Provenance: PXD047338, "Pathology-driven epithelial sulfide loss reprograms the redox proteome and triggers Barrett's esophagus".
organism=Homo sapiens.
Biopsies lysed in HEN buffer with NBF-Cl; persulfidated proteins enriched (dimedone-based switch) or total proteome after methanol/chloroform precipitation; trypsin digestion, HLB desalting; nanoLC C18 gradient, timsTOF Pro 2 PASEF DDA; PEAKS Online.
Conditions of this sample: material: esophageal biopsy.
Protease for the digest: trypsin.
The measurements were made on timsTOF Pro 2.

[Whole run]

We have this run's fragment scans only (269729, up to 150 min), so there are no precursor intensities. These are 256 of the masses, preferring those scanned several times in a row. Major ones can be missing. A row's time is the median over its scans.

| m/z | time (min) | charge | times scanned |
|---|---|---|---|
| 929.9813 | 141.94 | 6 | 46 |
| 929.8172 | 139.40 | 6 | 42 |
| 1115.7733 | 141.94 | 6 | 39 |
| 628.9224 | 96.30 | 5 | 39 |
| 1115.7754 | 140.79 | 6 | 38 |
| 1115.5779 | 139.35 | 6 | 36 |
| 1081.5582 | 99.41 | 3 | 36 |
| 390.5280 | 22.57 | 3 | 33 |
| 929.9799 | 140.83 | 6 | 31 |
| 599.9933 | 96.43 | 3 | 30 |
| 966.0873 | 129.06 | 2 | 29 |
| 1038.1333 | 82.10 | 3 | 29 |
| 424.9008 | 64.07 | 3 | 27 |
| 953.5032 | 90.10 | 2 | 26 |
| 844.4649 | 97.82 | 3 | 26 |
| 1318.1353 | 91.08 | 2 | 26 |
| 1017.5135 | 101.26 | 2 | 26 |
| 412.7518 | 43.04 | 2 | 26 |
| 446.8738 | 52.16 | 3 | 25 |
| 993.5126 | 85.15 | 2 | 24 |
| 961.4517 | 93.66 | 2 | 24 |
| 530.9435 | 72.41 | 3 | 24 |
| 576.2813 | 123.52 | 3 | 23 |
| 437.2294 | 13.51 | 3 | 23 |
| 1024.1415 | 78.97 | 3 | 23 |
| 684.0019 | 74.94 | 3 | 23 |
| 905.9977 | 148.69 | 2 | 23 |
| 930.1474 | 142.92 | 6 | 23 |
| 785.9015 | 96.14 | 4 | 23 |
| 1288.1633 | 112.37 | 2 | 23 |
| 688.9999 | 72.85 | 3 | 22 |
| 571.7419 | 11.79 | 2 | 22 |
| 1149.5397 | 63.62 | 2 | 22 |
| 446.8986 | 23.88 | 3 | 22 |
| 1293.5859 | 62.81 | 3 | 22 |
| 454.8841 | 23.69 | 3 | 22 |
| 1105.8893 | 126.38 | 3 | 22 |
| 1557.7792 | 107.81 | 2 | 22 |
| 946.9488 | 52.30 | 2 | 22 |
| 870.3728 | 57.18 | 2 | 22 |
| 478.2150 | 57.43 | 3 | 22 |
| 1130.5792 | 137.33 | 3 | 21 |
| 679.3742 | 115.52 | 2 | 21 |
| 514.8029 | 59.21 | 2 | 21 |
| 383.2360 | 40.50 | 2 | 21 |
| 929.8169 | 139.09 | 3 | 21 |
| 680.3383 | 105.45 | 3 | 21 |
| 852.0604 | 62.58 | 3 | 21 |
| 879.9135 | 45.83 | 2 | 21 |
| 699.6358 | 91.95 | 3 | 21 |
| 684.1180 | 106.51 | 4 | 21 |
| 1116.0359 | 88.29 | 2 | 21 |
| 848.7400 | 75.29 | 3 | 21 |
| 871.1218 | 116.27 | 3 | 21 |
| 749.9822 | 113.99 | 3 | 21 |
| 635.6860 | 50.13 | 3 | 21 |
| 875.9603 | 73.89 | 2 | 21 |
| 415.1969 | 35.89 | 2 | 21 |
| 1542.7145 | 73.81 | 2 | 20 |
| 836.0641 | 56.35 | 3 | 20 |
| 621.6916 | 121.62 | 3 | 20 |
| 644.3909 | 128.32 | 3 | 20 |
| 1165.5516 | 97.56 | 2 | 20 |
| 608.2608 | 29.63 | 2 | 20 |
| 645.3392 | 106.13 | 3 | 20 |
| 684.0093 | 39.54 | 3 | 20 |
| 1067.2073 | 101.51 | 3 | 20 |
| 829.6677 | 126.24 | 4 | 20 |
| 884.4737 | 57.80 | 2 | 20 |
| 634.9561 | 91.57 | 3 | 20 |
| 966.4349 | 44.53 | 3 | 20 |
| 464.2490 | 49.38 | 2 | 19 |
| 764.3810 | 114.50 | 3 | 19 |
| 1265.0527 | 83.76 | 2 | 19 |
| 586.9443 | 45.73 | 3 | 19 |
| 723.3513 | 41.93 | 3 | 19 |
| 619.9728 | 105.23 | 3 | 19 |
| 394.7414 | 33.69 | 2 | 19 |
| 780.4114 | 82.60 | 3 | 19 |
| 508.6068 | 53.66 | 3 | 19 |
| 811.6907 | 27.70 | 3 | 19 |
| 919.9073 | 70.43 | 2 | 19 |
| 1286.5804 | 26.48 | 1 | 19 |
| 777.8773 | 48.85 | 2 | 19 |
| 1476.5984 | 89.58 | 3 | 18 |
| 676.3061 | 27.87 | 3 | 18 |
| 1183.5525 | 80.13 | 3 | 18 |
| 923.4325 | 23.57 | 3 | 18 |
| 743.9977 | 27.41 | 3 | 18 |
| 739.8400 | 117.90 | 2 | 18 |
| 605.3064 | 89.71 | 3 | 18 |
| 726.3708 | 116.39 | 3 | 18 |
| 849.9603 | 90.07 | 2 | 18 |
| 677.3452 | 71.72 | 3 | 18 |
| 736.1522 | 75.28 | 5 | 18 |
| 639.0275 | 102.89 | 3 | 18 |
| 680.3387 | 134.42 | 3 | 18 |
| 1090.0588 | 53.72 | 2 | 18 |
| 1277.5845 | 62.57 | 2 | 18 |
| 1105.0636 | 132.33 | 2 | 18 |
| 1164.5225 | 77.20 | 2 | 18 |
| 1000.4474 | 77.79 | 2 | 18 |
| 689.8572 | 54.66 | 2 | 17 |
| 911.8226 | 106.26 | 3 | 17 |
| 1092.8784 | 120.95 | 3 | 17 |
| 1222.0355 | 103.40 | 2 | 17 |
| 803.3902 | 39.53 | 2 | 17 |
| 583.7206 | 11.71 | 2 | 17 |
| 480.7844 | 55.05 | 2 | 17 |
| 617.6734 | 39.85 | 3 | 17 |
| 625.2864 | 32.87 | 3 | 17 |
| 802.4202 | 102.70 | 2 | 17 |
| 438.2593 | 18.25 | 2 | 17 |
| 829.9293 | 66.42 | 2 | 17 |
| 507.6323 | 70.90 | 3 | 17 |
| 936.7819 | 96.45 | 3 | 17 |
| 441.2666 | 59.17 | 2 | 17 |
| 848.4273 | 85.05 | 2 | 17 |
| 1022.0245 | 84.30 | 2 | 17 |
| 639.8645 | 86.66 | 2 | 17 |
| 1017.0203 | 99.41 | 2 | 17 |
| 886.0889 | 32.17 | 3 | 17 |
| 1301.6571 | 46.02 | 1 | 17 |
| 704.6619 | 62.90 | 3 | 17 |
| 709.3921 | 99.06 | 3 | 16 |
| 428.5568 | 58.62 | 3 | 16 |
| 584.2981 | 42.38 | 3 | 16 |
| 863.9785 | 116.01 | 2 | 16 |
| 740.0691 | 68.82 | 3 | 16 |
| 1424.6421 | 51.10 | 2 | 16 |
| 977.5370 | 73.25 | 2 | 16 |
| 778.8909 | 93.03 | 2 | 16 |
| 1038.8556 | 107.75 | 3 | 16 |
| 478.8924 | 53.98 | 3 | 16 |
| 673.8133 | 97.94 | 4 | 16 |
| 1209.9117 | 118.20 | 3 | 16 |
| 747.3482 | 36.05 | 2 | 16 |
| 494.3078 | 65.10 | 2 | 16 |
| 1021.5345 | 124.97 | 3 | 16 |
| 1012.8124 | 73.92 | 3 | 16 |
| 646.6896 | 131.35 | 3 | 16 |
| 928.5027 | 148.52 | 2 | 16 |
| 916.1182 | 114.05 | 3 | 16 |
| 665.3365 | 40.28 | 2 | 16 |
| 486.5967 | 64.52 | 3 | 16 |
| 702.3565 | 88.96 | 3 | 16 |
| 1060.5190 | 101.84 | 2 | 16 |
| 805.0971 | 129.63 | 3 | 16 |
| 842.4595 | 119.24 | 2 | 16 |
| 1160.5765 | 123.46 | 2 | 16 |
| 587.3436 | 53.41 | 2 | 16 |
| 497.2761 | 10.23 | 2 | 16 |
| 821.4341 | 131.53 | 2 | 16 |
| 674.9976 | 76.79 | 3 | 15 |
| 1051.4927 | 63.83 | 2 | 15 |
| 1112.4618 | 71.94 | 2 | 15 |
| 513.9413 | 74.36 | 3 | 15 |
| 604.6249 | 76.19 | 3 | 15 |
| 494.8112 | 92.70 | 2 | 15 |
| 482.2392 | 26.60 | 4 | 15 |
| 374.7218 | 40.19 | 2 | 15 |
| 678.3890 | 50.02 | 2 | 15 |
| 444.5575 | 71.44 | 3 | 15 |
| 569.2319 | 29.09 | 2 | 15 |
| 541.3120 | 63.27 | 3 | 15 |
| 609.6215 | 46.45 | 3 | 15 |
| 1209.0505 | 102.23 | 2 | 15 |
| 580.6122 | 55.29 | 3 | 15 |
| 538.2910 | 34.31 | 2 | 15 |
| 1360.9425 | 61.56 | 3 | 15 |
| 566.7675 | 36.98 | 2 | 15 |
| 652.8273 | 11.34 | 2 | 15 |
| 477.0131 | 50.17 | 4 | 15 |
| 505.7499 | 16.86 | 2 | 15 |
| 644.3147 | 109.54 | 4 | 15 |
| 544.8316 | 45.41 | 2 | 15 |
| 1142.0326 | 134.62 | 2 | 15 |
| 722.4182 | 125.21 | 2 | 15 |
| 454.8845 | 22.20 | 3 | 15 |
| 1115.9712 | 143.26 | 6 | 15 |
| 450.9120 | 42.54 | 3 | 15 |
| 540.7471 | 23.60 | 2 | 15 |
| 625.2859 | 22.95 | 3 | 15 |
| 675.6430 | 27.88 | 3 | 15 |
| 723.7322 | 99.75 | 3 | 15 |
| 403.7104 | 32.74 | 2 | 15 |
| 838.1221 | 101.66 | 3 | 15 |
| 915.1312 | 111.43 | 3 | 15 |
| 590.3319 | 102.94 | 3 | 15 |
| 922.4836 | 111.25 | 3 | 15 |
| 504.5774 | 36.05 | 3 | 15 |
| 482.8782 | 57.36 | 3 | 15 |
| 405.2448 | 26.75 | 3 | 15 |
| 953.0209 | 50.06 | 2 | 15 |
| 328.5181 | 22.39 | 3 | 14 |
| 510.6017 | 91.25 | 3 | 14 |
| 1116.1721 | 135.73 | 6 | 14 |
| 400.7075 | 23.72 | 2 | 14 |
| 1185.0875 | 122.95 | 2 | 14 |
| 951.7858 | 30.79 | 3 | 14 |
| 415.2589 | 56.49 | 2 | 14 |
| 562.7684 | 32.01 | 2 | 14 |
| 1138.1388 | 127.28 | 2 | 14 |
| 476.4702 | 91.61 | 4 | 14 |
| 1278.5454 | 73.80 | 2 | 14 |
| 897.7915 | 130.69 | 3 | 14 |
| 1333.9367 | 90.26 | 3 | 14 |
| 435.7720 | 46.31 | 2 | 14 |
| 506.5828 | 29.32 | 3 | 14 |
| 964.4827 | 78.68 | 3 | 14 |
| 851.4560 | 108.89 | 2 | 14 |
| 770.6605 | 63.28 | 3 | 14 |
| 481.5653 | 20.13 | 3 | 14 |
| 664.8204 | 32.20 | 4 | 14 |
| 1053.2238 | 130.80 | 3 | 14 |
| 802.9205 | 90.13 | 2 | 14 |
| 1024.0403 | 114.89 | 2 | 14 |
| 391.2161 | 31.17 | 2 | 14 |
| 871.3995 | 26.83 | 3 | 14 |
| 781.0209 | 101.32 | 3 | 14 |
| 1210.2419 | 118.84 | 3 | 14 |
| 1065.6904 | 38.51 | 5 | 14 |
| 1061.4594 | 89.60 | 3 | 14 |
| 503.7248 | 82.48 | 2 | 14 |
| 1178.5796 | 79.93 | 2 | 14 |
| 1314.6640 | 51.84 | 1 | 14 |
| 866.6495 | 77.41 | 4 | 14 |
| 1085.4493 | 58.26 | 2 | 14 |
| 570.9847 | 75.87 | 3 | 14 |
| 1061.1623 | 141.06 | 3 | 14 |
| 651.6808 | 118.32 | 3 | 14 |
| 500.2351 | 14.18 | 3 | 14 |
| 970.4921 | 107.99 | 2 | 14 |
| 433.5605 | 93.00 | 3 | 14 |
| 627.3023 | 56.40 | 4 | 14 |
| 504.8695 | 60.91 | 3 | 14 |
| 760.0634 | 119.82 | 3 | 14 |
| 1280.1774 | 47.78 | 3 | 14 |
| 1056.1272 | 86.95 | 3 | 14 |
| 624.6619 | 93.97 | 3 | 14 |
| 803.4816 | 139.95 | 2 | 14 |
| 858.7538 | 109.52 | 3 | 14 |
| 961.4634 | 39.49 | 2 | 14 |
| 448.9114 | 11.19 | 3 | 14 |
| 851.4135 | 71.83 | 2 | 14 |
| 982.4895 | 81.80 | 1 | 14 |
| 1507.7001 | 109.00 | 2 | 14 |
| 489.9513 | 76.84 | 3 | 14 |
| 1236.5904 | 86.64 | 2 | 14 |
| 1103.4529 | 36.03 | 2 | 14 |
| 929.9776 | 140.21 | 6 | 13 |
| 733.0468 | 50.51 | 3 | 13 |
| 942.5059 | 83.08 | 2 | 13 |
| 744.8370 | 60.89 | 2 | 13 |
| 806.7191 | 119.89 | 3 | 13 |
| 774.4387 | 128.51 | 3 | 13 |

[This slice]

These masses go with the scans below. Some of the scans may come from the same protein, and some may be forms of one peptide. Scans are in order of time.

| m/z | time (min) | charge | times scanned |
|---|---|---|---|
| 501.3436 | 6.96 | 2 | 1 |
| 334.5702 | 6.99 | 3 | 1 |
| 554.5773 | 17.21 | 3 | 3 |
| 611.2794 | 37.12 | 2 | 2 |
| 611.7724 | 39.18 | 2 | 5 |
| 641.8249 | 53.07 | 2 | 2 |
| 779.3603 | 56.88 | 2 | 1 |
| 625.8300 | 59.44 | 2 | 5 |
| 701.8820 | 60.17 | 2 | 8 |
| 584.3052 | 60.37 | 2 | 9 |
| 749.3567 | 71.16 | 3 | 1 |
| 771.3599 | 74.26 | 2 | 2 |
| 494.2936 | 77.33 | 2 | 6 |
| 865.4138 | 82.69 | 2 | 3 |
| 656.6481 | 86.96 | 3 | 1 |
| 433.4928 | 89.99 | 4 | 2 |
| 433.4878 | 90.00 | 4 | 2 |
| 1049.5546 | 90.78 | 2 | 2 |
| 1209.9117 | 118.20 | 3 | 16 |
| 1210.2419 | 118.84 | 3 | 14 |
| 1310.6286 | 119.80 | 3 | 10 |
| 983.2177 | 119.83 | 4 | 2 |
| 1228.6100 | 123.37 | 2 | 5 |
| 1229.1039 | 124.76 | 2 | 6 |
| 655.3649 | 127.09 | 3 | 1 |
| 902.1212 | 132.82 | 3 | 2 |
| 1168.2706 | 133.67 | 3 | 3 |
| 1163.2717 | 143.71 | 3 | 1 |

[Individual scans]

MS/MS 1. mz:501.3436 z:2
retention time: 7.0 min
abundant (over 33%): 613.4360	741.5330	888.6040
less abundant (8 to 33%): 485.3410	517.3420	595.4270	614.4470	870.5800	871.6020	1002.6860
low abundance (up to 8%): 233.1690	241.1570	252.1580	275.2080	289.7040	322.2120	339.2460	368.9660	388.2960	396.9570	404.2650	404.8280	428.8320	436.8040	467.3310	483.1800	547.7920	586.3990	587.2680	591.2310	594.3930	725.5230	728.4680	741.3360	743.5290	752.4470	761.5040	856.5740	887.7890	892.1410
Proposed peptide: IFKKPLKK
Estimated probability: 0.99
From: Stromal interaction molecule 1 (STIM1, Q13586)
Peak assignments: 275.2080 y2 | 388.2960 y3 | 485.3410 y4 | 613.4360 y5 | 741.5330 y6 | 888.6040 y7 | 517.3420 b4 | 467.3310 y4-H2O | 233.1690 a2 | 404.2650 int(FKK)

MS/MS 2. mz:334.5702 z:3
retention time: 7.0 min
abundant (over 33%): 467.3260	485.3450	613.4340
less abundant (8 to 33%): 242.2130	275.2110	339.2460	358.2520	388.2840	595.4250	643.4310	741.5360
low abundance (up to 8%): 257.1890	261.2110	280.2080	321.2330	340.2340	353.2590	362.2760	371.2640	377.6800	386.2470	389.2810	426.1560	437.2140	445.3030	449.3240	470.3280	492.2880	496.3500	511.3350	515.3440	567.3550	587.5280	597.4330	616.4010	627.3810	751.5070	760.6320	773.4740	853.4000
The same neutral mass as scan 1, at another charge and at about the same time. The peaks in common include that scan's y2, y4, y5 and y6.
Proposed peptide: IFKKPLKK
Estimated probability: 0.85
From: Stromal interaction molecule 1 (STIM1, Q13586)
Peak assignments: 275.2110 y2 | 485.3450 y4 | 613.4340 y5 | 741.5360 y6 | 371.2640 y6²⁺

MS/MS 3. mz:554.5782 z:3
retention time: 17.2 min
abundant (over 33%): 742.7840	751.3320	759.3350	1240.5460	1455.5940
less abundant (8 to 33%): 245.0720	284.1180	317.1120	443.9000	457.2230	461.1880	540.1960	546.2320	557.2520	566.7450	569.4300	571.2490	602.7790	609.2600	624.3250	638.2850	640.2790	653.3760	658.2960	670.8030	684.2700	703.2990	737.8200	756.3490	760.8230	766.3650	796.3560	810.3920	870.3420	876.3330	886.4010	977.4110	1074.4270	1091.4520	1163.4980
Proposed peptide: AADEALNAM(ox)TSN(deam)GSHR
Estimated probability: 0.90
From: Stromal interaction molecule 1 (STIM1, Q13586)
Peak assignments: 571.2490 y5 | 658.2960 y6 | 759.3350 y7 | 977.4110 y9 | 546.2320 y10²⁺ | 602.7790 y11²⁺ | 638.2850 y12²⁺ | 756.3490 b8 | 1091.4520 b11 | 640.2790 y6-H2O | 751.3320 y14-H2O²⁺ | 1074.4270 b11-NH3

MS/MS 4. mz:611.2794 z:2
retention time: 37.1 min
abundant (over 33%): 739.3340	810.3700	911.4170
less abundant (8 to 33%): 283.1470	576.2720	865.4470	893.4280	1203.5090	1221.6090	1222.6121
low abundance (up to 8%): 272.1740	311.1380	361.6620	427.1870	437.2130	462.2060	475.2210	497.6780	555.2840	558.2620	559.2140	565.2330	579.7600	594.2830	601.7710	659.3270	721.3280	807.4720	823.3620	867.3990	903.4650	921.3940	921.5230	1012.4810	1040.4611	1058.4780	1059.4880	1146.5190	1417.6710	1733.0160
Proposed peptide: YFTAYTENGR
Estimated probability: 0.99
From: Calcium-activated chloride channel regulator 4 (CLCA4, Q14CN2)
Peak assignments: 475.2210 y4 | 576.2720 y5 | 739.3340 y6 | 810.3700 y7 | 911.4170 y8 | 1058.4780 y9 | 311.1380 b2 | 558.2620 y5-H2O | 721.3280 y6-H2O | 361.6620 y6-NH3²⁺ | 283.1470 a2 | 1059.4880 y9 13C

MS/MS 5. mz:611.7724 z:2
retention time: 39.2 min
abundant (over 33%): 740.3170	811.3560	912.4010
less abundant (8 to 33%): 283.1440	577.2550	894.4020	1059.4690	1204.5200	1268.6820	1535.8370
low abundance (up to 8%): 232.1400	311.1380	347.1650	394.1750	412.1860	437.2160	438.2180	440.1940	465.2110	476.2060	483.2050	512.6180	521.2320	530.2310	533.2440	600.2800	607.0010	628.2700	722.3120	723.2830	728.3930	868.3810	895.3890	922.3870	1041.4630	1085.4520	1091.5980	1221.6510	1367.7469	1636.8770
Compared with scan 4, the neutral mass is about 0.99 Da heavier. The peaks in common include that scan's b2. Moved by the same mass: that scan's y4 to 476.2060, y5 to 577.2550, y6 to 740.3170, y7 to 811.3560, y8 to 912.4010.
Proposed peptide: YFTAYTEN(deam)GR
Estimated probability: 0.99
From: Calcium-activated chloride channel regulator 4 (CLCA4, Q14CN2)
Peak assignments: 232.1400 y2 | 347.1650 y3 | 476.2060 y4 | 577.2550 y5 | 740.3170 y6 | 811.3560 y7 | 912.4010 y8 | 1059.4690 y9 | 530.2310 y9²⁺ | 311.1380 b2 | 412.1860 b3 | 722.3120 y6-H2O | 723.2830 y6-NH3 | 894.4020 y8-H2O | 1041.4630 y9-H2O | 521.2320 y9-H2O²⁺ | 394.1750 b3-H2O | 465.2110 b4-H2O | 628.2700 b5-H2O | 283.1440 a2

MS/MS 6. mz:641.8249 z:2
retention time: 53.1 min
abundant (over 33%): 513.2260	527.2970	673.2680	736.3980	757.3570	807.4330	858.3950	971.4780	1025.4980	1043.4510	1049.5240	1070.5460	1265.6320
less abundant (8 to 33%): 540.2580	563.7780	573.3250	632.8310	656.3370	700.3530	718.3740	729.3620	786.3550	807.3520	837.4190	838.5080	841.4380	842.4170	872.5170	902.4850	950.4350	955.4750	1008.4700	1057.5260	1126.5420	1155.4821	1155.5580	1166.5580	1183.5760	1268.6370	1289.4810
Proposed peptide: VGTW(diox)AYNLQAK
Estimated probability: 0.90
From: Calcium-activated chloride channel regulator 4 (CLCA4, Q14CN2)
Peak assignments: 573.3250 y5 | 736.3980 y6 | 807.4330 y7 | 1025.4980 y8 | 1126.5420 y9 | 563.7780 y9²⁺ | 1183.5760 y10 | 1008.4700 y8-NH3 | 1166.5580 y10-NH3 | 632.8310 p-H2O²⁺

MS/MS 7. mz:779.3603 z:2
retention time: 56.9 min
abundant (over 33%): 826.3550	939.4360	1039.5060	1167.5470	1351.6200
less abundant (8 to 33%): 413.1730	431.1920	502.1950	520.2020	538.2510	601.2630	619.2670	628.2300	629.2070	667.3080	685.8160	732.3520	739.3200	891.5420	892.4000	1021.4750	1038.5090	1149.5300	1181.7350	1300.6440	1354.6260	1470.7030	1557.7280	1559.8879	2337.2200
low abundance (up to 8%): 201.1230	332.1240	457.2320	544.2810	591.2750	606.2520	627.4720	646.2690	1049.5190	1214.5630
Proposed peptide: STW(ox)EVISNSEDFK
Estimated probability: 0.70
From: Calcium-activated chloride channel regulator 4 (CLCA4, Q14CN2), if the peptide is right
Peak assignments: 538.2510 y4 | 739.3200 y6 | 826.3550 y7 | 939.4360 y8 | 1038.5090 y9 | 1167.5470 y10 | 520.2020 b4 | 619.2670 b5 | 732.3520 b6 | 1021.4750 y9-NH3 | 1149.5300 y10-H2O | 1351.6200 y11-H2O | 502.1950 b4-H2O | 601.2630 b5-H2O | 591.2750 a5 | 201.1230 int(IS) | 332.1240 int(W(ox)E) | 431.1920 int(W(ox)EV)

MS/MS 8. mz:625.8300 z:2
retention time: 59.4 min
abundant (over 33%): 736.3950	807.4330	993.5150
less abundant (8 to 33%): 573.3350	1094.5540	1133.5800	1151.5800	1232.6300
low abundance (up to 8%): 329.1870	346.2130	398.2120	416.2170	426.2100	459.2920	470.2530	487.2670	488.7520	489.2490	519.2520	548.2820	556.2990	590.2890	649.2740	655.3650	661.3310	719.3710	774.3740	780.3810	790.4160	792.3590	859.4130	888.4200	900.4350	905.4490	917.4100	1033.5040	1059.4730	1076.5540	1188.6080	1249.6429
Compared with scan 6, the neutral mass is about 31.99 Da lighter. The peaks in common include scan 6's y5, y6 and y7. Moved by the same mass: scan 6's y8 to 993.5150, y9 to 1094.5540, y10 to 1151.5800.
Proposed peptide: VGTWAYNLQAK
Estimated probability: 0.99
From: Calcium-activated chloride channel regulator 4 (CLCA4, Q14CN2)
Peak assignments: 346.2130 y3 | 459.2920 y4 | 573.3350 y5 | 736.3950 y6 | 807.4330 y7 | 993.5150 y8 | 1094.5540 y9 | 1151.5800 y10 | 792.3590 b7 | 905.4490 b8 | 1033.5040 b9 | 329.1870 y3-NH3 | 556.2990 y5-NH3 | 719.3710 y6-NH3 | 790.4160 y7-NH3 | 488.7520 y8-NH3²⁺ | 1076.5540 y9-H2O | 1133.5800 y10-H2O | 426.2100 b4-H2O | 888.4200 b8-NH3 | 519.2520 int(YNLQ)

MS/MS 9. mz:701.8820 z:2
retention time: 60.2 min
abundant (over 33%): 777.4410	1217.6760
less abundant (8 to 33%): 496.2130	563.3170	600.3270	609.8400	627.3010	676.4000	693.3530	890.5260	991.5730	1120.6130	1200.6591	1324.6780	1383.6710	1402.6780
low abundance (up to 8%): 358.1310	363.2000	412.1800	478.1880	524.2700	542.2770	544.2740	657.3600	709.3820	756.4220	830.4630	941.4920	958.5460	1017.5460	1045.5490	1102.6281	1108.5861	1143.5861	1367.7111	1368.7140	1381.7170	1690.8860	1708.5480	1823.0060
Proposed peptide: ANPETLTITVTSR
Estimated probability: 0.99
From: Calcium-activated chloride channel regulator 4 (CLCA4, Q14CN2)
Peak assignments: 363.2000 y3 | 563.3170 y5 | 676.4000 y6 | 777.4410 y7 | 890.5260 y8 | 991.5730 y9 | 1120.6130 y10 | 1217.6760 y11 | 412.1800 b4 | 941.4920 b9 | 1102.6281 y10-H2O | 1200.6591 y11-NH3 | 600.3270 y11-H2O²⁺ | 657.3600 y12-H2O²⁺ | 496.2130 b5-NH3 | 542.2770 int(PETLT)

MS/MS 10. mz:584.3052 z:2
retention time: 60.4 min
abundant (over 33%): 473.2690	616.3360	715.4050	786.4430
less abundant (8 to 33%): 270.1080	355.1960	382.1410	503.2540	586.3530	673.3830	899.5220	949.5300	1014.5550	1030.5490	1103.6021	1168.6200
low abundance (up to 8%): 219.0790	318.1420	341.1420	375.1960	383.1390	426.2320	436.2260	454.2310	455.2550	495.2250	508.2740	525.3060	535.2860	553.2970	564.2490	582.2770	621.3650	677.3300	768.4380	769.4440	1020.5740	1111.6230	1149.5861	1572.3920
Proposed peptide: M(ox)AYLSIPGTAK
Estimated probability: 0.99
From: Calcium-activated chloride channel regulator 4 (CLCA4, Q14CN2)
Peak assignments: 473.2690 y5 | 586.3530 y6 | 673.3830 y7 | 949.5300 y9 | 1020.5740 y10 | 219.0790 b2 | 382.1410 b3 | 495.2250 b4 | 455.2550 y5-H2O | 769.4440 y8-NH3 | 318.1420 b3-CH4SO | 564.2490 b5-H2O | 677.3300 b6-H2O | 355.1960 int(SIPG)

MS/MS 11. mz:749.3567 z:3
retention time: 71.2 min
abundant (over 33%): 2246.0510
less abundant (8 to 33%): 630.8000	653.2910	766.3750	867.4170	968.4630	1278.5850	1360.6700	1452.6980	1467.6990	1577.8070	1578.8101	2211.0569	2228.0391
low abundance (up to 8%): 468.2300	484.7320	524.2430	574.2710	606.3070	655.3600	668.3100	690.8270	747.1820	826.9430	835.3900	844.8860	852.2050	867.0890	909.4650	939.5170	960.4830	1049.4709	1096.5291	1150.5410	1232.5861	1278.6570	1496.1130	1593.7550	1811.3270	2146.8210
Proposed peptide: PPRPEIDEDTQTTLEDFSR
Estimated probability: 0.90
From: Calcium-activated chloride channel regulator 4 (CLCA4, Q14CN2)
Peak assignments: 524.2430 y4 | 653.2910 y5 | 766.3750 y6 | 867.4170 y7 | 968.4630 y8 | 484.7320 y8²⁺ | 1096.5291 y9 | 835.3900 y14²⁺ | 1049.4709 b9 | 1150.5410 b10 | 1278.5850 b11 | 1593.7550 b14 | 630.8000 b11-H2O²⁺ | 2246.0510 p

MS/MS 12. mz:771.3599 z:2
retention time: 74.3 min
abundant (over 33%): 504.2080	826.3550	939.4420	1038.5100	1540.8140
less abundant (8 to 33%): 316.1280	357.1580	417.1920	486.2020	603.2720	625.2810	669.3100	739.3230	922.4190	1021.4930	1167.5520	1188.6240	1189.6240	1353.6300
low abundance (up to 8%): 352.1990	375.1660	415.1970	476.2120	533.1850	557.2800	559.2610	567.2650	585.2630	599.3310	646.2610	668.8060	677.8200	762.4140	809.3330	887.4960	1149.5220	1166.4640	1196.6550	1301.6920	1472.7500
Proposed peptide: STWEVISNSEDFK
Estimated probability: 0.99
From: Calcium-activated chloride channel regulator 4 (CLCA4, Q14CN2)
Peak assignments: 625.2810 y5 | 739.3230 y6 | 826.3550 y7 | 939.4420 y8 | 1038.5100 y9 | 1167.5520 y10 | 1353.6300 y11 | 375.1660 b3 | 504.2080 b4 | 603.2720 b5 | 809.3330 y7-NH3 | 922.4190 y8-NH3 | 668.8060 y11-NH3²⁺ | 357.1580 b3-H2O | 486.2020 b4-H2O | 585.2630 b5-H2O | 476.2120 a4 | 316.1280 int(WE) | 415.1970 int(WEV)

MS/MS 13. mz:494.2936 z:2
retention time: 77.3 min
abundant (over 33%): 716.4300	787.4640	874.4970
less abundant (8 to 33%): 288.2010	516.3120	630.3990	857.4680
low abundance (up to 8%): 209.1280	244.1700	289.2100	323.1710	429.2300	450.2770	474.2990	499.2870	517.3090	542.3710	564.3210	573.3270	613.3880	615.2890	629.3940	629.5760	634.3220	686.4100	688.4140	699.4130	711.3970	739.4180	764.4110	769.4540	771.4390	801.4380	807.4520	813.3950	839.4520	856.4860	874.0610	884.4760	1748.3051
Proposed peptide: ISASILDLR
Estimated probability: 0.99
From: Calcium-activated chloride channel regulator 4 (CLCA4, Q14CN2)
Peak assignments: 288.2010 y2 | 516.3120 y4 | 629.3940 y5 | 716.4300 y6 | 787.4640 y7 | 874.4970 y8 | 499.2870 y4-NH3 | 769.4540 y7-H2O | 856.4860 y8-H2O | 857.4680 y8-NH3 | 429.2300 int(SILD)

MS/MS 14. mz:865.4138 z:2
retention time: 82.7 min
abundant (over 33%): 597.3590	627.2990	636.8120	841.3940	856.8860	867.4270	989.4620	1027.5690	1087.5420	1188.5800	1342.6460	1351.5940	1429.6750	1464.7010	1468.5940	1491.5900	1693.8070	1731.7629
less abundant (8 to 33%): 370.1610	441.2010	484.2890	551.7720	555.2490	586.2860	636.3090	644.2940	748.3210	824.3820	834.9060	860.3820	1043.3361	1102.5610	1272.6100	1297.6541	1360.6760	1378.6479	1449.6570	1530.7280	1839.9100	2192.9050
Proposed peptide: IIEQIEDM(ox)VTTASTY
Estimated probability: 0.80
From: Calcium-activated chloride channel regulator 4 (CLCA4, Q14CN2), if the peptide is right
Peak assignments: 370.1610 y3 | 441.2010 y4 | 597.3590 b5 | 1087.5420 b9 | 1188.5800 b10 | 1360.6760 b12 | 1272.6100 b11-NH3 | 1342.6460 b12-H2O | 1429.6750 b13-H2O | 1530.7280 b14-H2O | 856.8860 p-NH3²⁺

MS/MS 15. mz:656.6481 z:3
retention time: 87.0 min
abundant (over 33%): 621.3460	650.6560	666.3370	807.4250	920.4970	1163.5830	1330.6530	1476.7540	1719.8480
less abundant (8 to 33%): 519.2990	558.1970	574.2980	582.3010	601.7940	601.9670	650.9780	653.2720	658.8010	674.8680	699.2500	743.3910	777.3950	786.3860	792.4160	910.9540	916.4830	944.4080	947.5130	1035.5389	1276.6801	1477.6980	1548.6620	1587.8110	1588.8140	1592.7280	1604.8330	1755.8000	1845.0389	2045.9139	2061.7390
Proposed peptide: M(ox)TDQEAIQDLWQW(kyn)RK
Estimated probability: 0.85
From: Nucleophosmin (NPM1, P06748)
Peak assignments: 621.3460 y4 | 807.4250 y5 | 920.4970 y6 | 1035.5389 y7 | 1163.5830 y8 | 582.3010 y8²⁺ | 1276.6801 y9 | 1476.7540 y11 | 1604.8330 y12 | 1719.8480 y13 | 910.9540 y14²⁺ | 1587.8110 y12-NH3 | 650.9780 p-NH3³⁺ | 1588.8140 y12-NH3 13C

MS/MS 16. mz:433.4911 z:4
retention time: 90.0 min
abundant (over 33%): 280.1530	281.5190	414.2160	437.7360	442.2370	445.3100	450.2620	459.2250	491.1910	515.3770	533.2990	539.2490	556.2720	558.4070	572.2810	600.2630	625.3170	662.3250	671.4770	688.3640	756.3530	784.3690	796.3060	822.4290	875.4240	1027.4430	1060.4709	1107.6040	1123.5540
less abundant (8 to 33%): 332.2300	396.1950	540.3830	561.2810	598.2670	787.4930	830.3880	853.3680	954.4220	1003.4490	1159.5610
Proposed peptide: GEYIHFTPDLLLGKK
Estimated probability: 0.90
From: Calcium-activated chloride channel regulator 4 (CLCA4, Q14CN2)
Peak assignments: 332.2300 y3 | 445.3100 y4 | 558.4070 y5 | 671.4770 y6 | 1060.4709 b9 | 830.3880 b7-H2O

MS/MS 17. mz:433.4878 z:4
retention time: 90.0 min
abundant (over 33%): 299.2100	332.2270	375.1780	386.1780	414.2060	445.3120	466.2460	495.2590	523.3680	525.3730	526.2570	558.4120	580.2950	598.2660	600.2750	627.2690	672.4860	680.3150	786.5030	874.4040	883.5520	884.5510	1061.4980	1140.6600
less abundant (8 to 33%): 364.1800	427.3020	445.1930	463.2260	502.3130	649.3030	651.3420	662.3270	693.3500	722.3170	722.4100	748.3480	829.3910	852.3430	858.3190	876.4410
Proposed peptide: GEYIHFTPDLLLGKK
Estimated probability: 0.90
From: Calcium-activated chloride channel regulator 4 (CLCA4, Q14CN2)
Peak assignments: 332.2270 y3 | 445.3120 y4 | 786.5030 y7 | 883.5520 y8 | 600.2750 b5 | 427.3020 y4-H2O

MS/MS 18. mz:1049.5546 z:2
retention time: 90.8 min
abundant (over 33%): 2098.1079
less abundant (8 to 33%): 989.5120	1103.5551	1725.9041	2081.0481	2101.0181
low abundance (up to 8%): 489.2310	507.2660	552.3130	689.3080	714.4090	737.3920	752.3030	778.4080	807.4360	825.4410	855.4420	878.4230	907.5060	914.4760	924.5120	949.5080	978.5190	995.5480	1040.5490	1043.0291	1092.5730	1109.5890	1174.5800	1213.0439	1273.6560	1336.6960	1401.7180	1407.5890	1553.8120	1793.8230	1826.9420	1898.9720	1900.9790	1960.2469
Proposed peptide: no peptide assigned

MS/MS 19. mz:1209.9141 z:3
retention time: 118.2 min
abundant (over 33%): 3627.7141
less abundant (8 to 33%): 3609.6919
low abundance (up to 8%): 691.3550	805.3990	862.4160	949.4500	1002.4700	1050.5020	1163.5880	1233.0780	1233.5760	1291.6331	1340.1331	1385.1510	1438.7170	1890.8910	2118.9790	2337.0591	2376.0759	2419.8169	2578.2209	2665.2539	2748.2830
Proposed peptide: ITGGSHFYVSDEAQNNGLIDAFGALTSGNTDLSQK
Estimated probability: 0.90
From: Calcium-activated chloride channel regulator 4 (CLCA4, Q14CN2)
Peak assignments: 691.3550 y6 | 805.3990 y7 | 862.4160 y8 | 949.4500 y9 | 1050.5020 y10 | 1163.5880 y11 | 1291.6331 y13 | 1438.7170 y14 | 1890.8910 b18 | 1002.4700 b19²⁺ | 2118.9790 b20 | 2337.0591 b22 | 1233.0780 b24²⁺ | 2578.2209 b25 | 1340.1331 b26²⁺ | 2376.0759 b23-H2O | 2748.2830 b27-H2O | 3627.7141 p | 1233.5760 b24²⁺ 13C

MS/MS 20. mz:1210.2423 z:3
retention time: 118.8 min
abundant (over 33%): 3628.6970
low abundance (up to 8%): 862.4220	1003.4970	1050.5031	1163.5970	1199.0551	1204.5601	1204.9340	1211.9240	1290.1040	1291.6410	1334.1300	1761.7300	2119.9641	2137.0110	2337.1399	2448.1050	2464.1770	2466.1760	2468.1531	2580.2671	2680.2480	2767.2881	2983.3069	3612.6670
Proposed peptide: ITGGSHFYVSDEAQNN(deam)GLIDAFGALTSGNTDLSQK
Estimated probability: 0.40
Other contenders: ITGGSHFYVSDEAQN(deam)NGLIDAFGALTSGNTDLSQK - 0.15
These differ only in where the modification sits.
From: Calcium-activated chloride channel regulator 4 (CLCA4, Q14CN2), if the peptide is right
Peak assignments (best match): 862.4220 y8 | 1050.5031 y10 | 1163.5970 y11 | 1291.6410 y13 | 2137.0110 y21 | 1334.1300 y26²⁺ | 2119.9641 b20 | 1290.1040 b25²⁺ | 2680.2480 b26 | 2767.2881 b27 | 1003.4970 y20-NH3²⁺ | 1761.7300 b17-NH3 | 2448.1050 b24-H2O | 1204.5601 p-NH3³⁺ | 3628.6970 p

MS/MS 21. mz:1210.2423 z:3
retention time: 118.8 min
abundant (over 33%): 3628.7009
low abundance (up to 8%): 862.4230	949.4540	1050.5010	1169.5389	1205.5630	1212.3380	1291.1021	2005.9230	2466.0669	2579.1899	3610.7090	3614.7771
Proposed peptide: ITGGSHFYVSDEAQNN(deam)GLIDAFGALTSGNTDLSQK
Estimated probability: 0.40
Other contenders: ITGGSHFYVSDEAQNNGLIDAFGALTSGNTDLSQK selected as M+1 - 0.10; ITGGSHFYVSDEAQN(deam)NGLIDAFGALTSGNTDLSQK - 0.05
From: Calcium-activated chloride channel regulator 4 (CLCA4, Q14CN2), if the peptide is right
Peak assignments (best match): 862.4230 y8 | 949.4540 y9 | 1050.5010 y10 | 1169.5389 b22²⁺ | 2579.1899 b25 | 3628.7009 p

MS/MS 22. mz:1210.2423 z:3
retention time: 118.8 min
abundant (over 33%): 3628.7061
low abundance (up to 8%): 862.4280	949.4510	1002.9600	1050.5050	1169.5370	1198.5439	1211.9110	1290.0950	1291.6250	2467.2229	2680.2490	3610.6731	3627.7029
Proposed peptide: ITGGSHFYVSDEAQNN(deam)GLIDAFGALTSGNTDLSQK
Estimated probability: 0.45
Other contenders: ITGGSHFYVSDEAQN(deam)NGLIDAFGALTSGNTDLSQK - 0.10
These differ only in where the modification sits.
From: Calcium-activated chloride channel regulator 4 (CLCA4, Q14CN2), if the peptide is right
Peak assignments (best match): 862.4280 y8 | 949.4510 y9 | 1050.5050 y10 | 1291.6250 y13 | 1002.9600 b19²⁺ | 1169.5370 b22²⁺ | 1290.0950 b25²⁺ | 2680.2490 b26 | 3628.7061 p

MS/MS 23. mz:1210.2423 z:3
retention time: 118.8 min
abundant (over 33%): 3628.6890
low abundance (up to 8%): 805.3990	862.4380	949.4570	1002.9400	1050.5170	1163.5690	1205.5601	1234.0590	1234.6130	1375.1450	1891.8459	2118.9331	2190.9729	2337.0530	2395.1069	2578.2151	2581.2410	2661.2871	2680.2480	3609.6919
Proposed peptide: ITGGSHFYVSDEAQNN(deam)GLIDAFGALTSGNTDLSQK
Estimated probability: 0.35
Other contenders: ITGGSHFYVSDEAQN(deam)NGLIDAFGALTSGNTDLSQK - 0.05
These differ only in where the modification sits.
From: Calcium-activated chloride channel regulator 4 (CLCA4, Q14CN2), if the peptide is right
Peak assignments (best match): 805.3990 y7 | 862.4380 y8 | 949.4570 y9 | 1050.5170 y10 | 1163.5690 y11 | 1234.6130 y12 | 1891.8459 b18 | 2190.9729 b21 | 2395.1069 b23 | 2680.2480 b26 | 1375.1450 b27-H2O²⁺ | 3628.6890 p

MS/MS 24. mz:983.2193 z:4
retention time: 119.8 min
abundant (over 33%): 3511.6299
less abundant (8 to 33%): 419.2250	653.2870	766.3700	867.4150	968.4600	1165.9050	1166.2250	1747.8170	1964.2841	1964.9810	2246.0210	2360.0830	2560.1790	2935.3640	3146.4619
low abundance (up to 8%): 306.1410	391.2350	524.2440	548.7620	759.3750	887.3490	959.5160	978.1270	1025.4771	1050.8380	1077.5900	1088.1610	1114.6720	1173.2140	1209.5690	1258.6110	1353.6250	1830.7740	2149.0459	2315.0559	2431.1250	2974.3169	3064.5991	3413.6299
Compared with scan 11, this peptide measures about 1683.80 Da heavier. Recurring here: scan 11's y4, y5, y6, y7 and y8.
Proposed peptide: AAYIPGWVVNGEIEANPPRPEIDEDTQTTLEDFSR
Estimated probability: 0.90
From: Calcium-activated chloride channel regulator 4 (CLCA4, Q14CN2)
Peak assignments: 524.2440 y4 | 653.2870 y5 | 766.3700 y6 | 867.4150 y7 | 968.4600 y8 | 548.7620 y9²⁺ | 2246.0210 y19 | 2360.0830 y20 | 2431.1250 y21 | 2560.1790 y22 | 3511.6299 y31 | 306.1410 b3 | 419.2250 b4 | 759.3750 b7 | 1747.8170 y31-NH3²⁺ | 3146.4619 b29-H2O

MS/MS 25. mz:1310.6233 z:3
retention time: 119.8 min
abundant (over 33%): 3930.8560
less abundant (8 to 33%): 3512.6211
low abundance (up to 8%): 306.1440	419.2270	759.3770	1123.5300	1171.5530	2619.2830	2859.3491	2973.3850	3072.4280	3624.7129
The same neutral mass as scan 24, at another charge and at about the same time. Recurring here: scan 24's b3, b4 and b7.
Proposed peptide: AAYIPGWVVNGEIEANPPRPEIDEDTQTTLEDFSR
Estimated probability: 0.60
From: Calcium-activated chloride channel regulator 4 (CLCA4, Q14CN2), if the peptide is right
Peak assignments: 1123.5300 y19²⁺ | 2859.3491 y25 | 2973.3850 y26 | 3072.4280 y27 | 3624.7129 y32 | 306.1440 b3 | 419.2270 b4 | 759.3770 b7 | 1171.5530 y20-H2O²⁺

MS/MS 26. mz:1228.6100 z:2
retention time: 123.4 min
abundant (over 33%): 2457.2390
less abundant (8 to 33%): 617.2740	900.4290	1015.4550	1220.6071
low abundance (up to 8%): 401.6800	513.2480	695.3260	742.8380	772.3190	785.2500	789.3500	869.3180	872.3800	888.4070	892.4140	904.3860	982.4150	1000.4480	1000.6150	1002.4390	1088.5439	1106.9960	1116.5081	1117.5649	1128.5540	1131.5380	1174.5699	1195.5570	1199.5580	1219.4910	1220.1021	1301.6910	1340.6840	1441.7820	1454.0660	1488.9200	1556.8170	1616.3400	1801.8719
Proposed peptide: LNNNGFEDIVIVIDPSVPEDEK
Estimated probability: 0.90
From: Calcium-activated chloride channel regulator 4 (CLCA4, Q14CN2)
Peak assignments: 617.2740 y5 | 900.4290 y8 | 1015.4550 y9 | 1128.5540 y10 | 1340.6840 y12 | 513.2480 b5 | 789.3500 b7 | 904.3860 b8 | 1441.7820 b13 | 1556.8170 b14 | 772.3190 b7-NH3 | 1000.4480 b9-NH3 | 1220.1021 p-NH3²⁺

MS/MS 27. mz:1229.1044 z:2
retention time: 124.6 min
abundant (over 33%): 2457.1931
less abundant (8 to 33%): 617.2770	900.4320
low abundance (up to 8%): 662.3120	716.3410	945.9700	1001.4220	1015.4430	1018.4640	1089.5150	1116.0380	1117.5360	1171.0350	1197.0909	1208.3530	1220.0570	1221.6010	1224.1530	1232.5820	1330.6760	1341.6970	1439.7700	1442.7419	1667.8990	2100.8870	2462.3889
Against scan 26, this peptide measures about 0.99 Da heavier. Recurring here: scan 26's y5, y8 and y9. Moved by the same mass: that scan's b13 to 1442.7419.
Proposed peptide: LNNN(deam)GFEDIVIVIDPSVPEDEK
Estimated probability: 0.65
Other contenders: LN(deam)NNGFEDIVIVIDPSVPEDEK - 0.15; LNN(deam)NGFEDIVIVIDPSVPEDEK - 0.10
These differ only in where the modification sits.
From: Calcium-activated chloride channel regulator 4 (CLCA4, Q14CN2)
Peak assignments (best match): 617.2770 y5 | 716.3410 y6 | 900.4320 y8 | 1015.4430 y9 | 1439.7700 y13 | 1667.8990 y15 | 1018.4640 b9 | 1117.5360 b10 | 1442.7419 b13 | 1001.4220 b9-NH3 | 1089.5150 a10 | 2457.1931 p

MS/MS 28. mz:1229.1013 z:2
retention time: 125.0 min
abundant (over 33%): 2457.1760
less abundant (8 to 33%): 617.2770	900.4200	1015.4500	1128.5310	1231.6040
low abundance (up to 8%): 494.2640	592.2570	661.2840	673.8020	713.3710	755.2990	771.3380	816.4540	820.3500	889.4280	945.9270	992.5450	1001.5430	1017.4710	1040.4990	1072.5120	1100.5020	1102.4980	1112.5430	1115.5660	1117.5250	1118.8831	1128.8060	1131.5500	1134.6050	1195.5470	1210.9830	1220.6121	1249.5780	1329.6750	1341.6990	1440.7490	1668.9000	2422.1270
Against scan 26, this peptide measures about 0.98 Da heavier. Recurring here: that scan's y5, y8, y9 and y10.
Proposed peptide: LNNN(deam)GFEDIVIVIDPSVPEDEK
Estimated probability: 0.55
Other contenders: LN(deam)NNGFEDIVIVIDPSVPEDEK - 0.10; LNN(deam)NGFEDIVIVIDPSVPEDEK - 0.10
These differ only in where the modification sits.
From: Calcium-activated chloride channel regulator 4 (CLCA4, Q14CN2), if the peptide is right
Peak assignments (best match): 617.2770 y5 | 900.4200 y8 | 1015.4500 y9 | 1128.5310 y10 | 661.2840 b6 | 1117.5250 b10 | 1329.6750 b12 | 1100.5020 b10-NH3 | 1220.6121 p-NH3²⁺ | 2457.1760 p

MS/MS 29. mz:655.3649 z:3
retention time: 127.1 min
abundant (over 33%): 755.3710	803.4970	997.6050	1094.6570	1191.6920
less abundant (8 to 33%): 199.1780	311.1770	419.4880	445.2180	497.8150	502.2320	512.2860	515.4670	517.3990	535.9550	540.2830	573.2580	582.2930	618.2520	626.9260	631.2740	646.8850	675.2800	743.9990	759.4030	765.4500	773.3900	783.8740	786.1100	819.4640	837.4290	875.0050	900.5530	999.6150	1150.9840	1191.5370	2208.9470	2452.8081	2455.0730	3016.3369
Proposed peptide: NTIPM(ox)VTPPPPPVFSLLK
Estimated probability: 0.90
From: Calcium-activated chloride channel regulator 4 (CLCA4, Q14CN2)
Peak assignments: 803.4970 y7 | 900.5530 y8 | 997.6050 y9 | 1094.6570 y10 | 1191.6920 y11 | 646.8850 y12²⁺ | 875.0050 y16²⁺ | 773.3900 b7 | 311.1770 b3-H2O | 755.3710 b7-H2O

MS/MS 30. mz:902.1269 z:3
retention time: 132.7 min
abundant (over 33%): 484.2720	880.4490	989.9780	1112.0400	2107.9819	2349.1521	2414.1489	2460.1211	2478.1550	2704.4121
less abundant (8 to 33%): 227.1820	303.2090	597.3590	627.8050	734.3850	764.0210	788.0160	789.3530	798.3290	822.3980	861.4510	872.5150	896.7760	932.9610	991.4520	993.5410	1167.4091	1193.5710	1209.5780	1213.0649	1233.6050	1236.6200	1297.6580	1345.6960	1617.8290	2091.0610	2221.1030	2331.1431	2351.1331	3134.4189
Proposed peptide: IIEQIEDM(ox)VTTASTYLFEATEKR
Estimated probability: 0.90
From: Calcium-activated chloride channel regulator 4 (CLCA4, Q14CN2)
Peak assignments: 303.2090 y2 | 880.4490 y7 | 993.5410 y8 | 1617.8290 y14 | 989.9780 y17²⁺ | 2107.9819 y18 | 2221.1030 y19 | 2349.1521 y20 | 2478.1550 y21 | 484.2720 b4 | 597.3590 b5 | 2331.1431 y20-H2O | 2460.1211 y21-H2O

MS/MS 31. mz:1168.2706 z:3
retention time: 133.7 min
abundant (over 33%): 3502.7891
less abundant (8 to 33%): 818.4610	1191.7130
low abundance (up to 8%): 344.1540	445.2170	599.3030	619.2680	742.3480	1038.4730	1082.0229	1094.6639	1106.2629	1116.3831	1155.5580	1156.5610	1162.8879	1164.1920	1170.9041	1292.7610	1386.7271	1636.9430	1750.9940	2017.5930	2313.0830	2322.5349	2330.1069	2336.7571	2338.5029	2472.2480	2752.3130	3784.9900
Proposed peptide: STW(ox)EVISNSEDFKNTIPM(ox)VTPPPPPVFSLLK
Estimated probability: 0.35
From: Calcium-activated chloride channel regulator 4 (CLCA4, Q14CN2), if the peptide is right
Peak assignments: 1094.6639 y10 | 1191.7130 y11 | 1292.7610 y12 | 818.4610 y15²⁺ | 619.2680 b5 | 3502.7891 p

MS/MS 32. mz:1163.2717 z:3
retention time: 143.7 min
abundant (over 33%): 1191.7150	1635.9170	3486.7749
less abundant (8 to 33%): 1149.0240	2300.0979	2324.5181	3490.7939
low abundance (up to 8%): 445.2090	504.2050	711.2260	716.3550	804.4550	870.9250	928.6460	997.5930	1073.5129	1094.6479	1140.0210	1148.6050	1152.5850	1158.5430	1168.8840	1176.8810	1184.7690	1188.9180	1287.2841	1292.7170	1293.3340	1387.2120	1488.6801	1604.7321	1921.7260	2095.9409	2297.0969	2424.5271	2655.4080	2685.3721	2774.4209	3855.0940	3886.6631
Proposed peptide: STWEVISNSEDFKN(deam)TIPM(ox)VTPPPPPVFSLLK
Estimated probability: 0.25
Other contenders: STWEVISN(deam)SEDFKNTIPM(ox)VTPPPPPVFSLLK - 0.20; STWEVISNSEDFKNTIPM(ox)VTPPPPPVFSLLK selected as M+1 - 0.10
From: Calcium-activated chloride channel regulator 4 (CLCA4, Q14CN2), if the peptide is right
Peak assignments (best match): 997.5930 y9 | 1094.6479 y10 | 1191.7150 y11 | 1635.9170 y15 | 2685.3721 y24 | 504.2050 b4 | 716.3550 b6 | 2297.0969 b20 | 1149.0240 b20²⁺ | 1140.0210 b20-H2O²⁺ | 445.2090 int(PM(ox)VT)

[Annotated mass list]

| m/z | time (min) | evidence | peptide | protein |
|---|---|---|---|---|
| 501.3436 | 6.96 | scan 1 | IFKKPLKK | STIM1 |
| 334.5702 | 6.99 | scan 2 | IFKKPLKK | STIM1 |
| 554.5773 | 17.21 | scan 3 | AADEALNAM(ox)TSN(deam)GSHR | STIM1 |
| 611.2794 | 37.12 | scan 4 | YFTAYTENGR | CLCA4 |
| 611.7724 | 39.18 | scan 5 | YFTAYTEN(deam)GR | CLCA4 |
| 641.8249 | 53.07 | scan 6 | VGTW(diox)AYNLQAK | CLCA4 |
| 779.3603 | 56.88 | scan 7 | STW(ox)EVISNSEDFK (uncertain) | CLCA4, if the peptide is right |
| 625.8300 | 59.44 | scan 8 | VGTWAYNLQAK | CLCA4 |
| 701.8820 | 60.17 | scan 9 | ANPETLTITVTSR | CLCA4 |
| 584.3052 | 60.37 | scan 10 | M(ox)AYLSIPGTAK | CLCA4 |
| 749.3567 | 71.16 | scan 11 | PPRPEIDEDTQTTLEDFSR | CLCA4 |
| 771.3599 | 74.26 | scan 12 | STWEVISNSEDFK | CLCA4 |
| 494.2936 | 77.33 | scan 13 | ISASILDLR | CLCA4 |
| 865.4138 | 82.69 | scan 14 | IIEQIEDM(ox)VTTASTY (uncertain) | CLCA4, if the peptide is right |
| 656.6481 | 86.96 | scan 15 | M(ox)TDQEAIQDLWQW(kyn)RK | NPM1 |
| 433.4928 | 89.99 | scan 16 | GEYIHFTPDLLLGKK | CLCA4 |
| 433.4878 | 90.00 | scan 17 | GEYIHFTPDLLLGKK | CLCA4 |
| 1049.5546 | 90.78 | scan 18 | unlabelled | - |
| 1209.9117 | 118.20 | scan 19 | ITGGSHFYVSDEAQNNGLIDAFGALTSGNTDLSQK | CLCA4 |
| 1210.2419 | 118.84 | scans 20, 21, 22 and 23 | ITGGSHFYVSDEAQNN(deam)GLIDAFGALTSGNTDLSQK (only a guess) | CLCA4, if the peptide is right |
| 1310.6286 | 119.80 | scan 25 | AAYIPGWVVNGEIEANPPRPEIDEDTQTTLEDFSR (uncertain) | CLCA4, if the peptide is right |
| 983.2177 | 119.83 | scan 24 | AAYIPGWVVNGEIEANPPRPEIDEDTQTTLEDFSR | CLCA4 |
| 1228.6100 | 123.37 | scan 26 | LNNNGFEDIVIVIDPSVPEDEK | CLCA4 |
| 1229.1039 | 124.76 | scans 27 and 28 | LNNN(deam)GFEDIVIVIDPSVPEDEK (site uncertain) | CLCA4 |
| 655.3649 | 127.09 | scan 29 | NTIPM(ox)VTPPPPPVFSLLK | CLCA4 |
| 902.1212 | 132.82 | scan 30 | IIEQIEDM(ox)VTTASTYLFEATEKR | CLCA4 |
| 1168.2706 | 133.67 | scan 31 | STW(ox)EVISNSEDFKNTIPM(ox)VTPPPPPVFSLLK (only a guess) | CLCA4, if the peptide is right |
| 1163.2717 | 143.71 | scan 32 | STWEVISNSEDFKN(deam)TIPM(ox)VTPPPPPVFSLLK (only a guess) | CLCA4, if the peptide is right |

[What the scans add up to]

- Scans 1, 2 and 3: 2 peptides of Stromal interaction molecule 1 (STIM1, Q13586). These scans cover residues 543-558 and 678-685 of its 685 residues.
- Scans 4, 5, 6, 8, 9, 10, 11, 12, 13, 16, 17, 19, 24, 26, 27, 29 and 30: 13 peptides of Calcium-activated chloride channel regulator 4 (CLCA4, Q14CN2). These scans cover residues 26-70, 128-142, 271-301, 452-486, 551-585, 664-673, 698-732 and 793-801 of its 919 residues. Scans 7, 14, 20, 21, 22, 23, 25, 28, 31 and 32 may belong here too.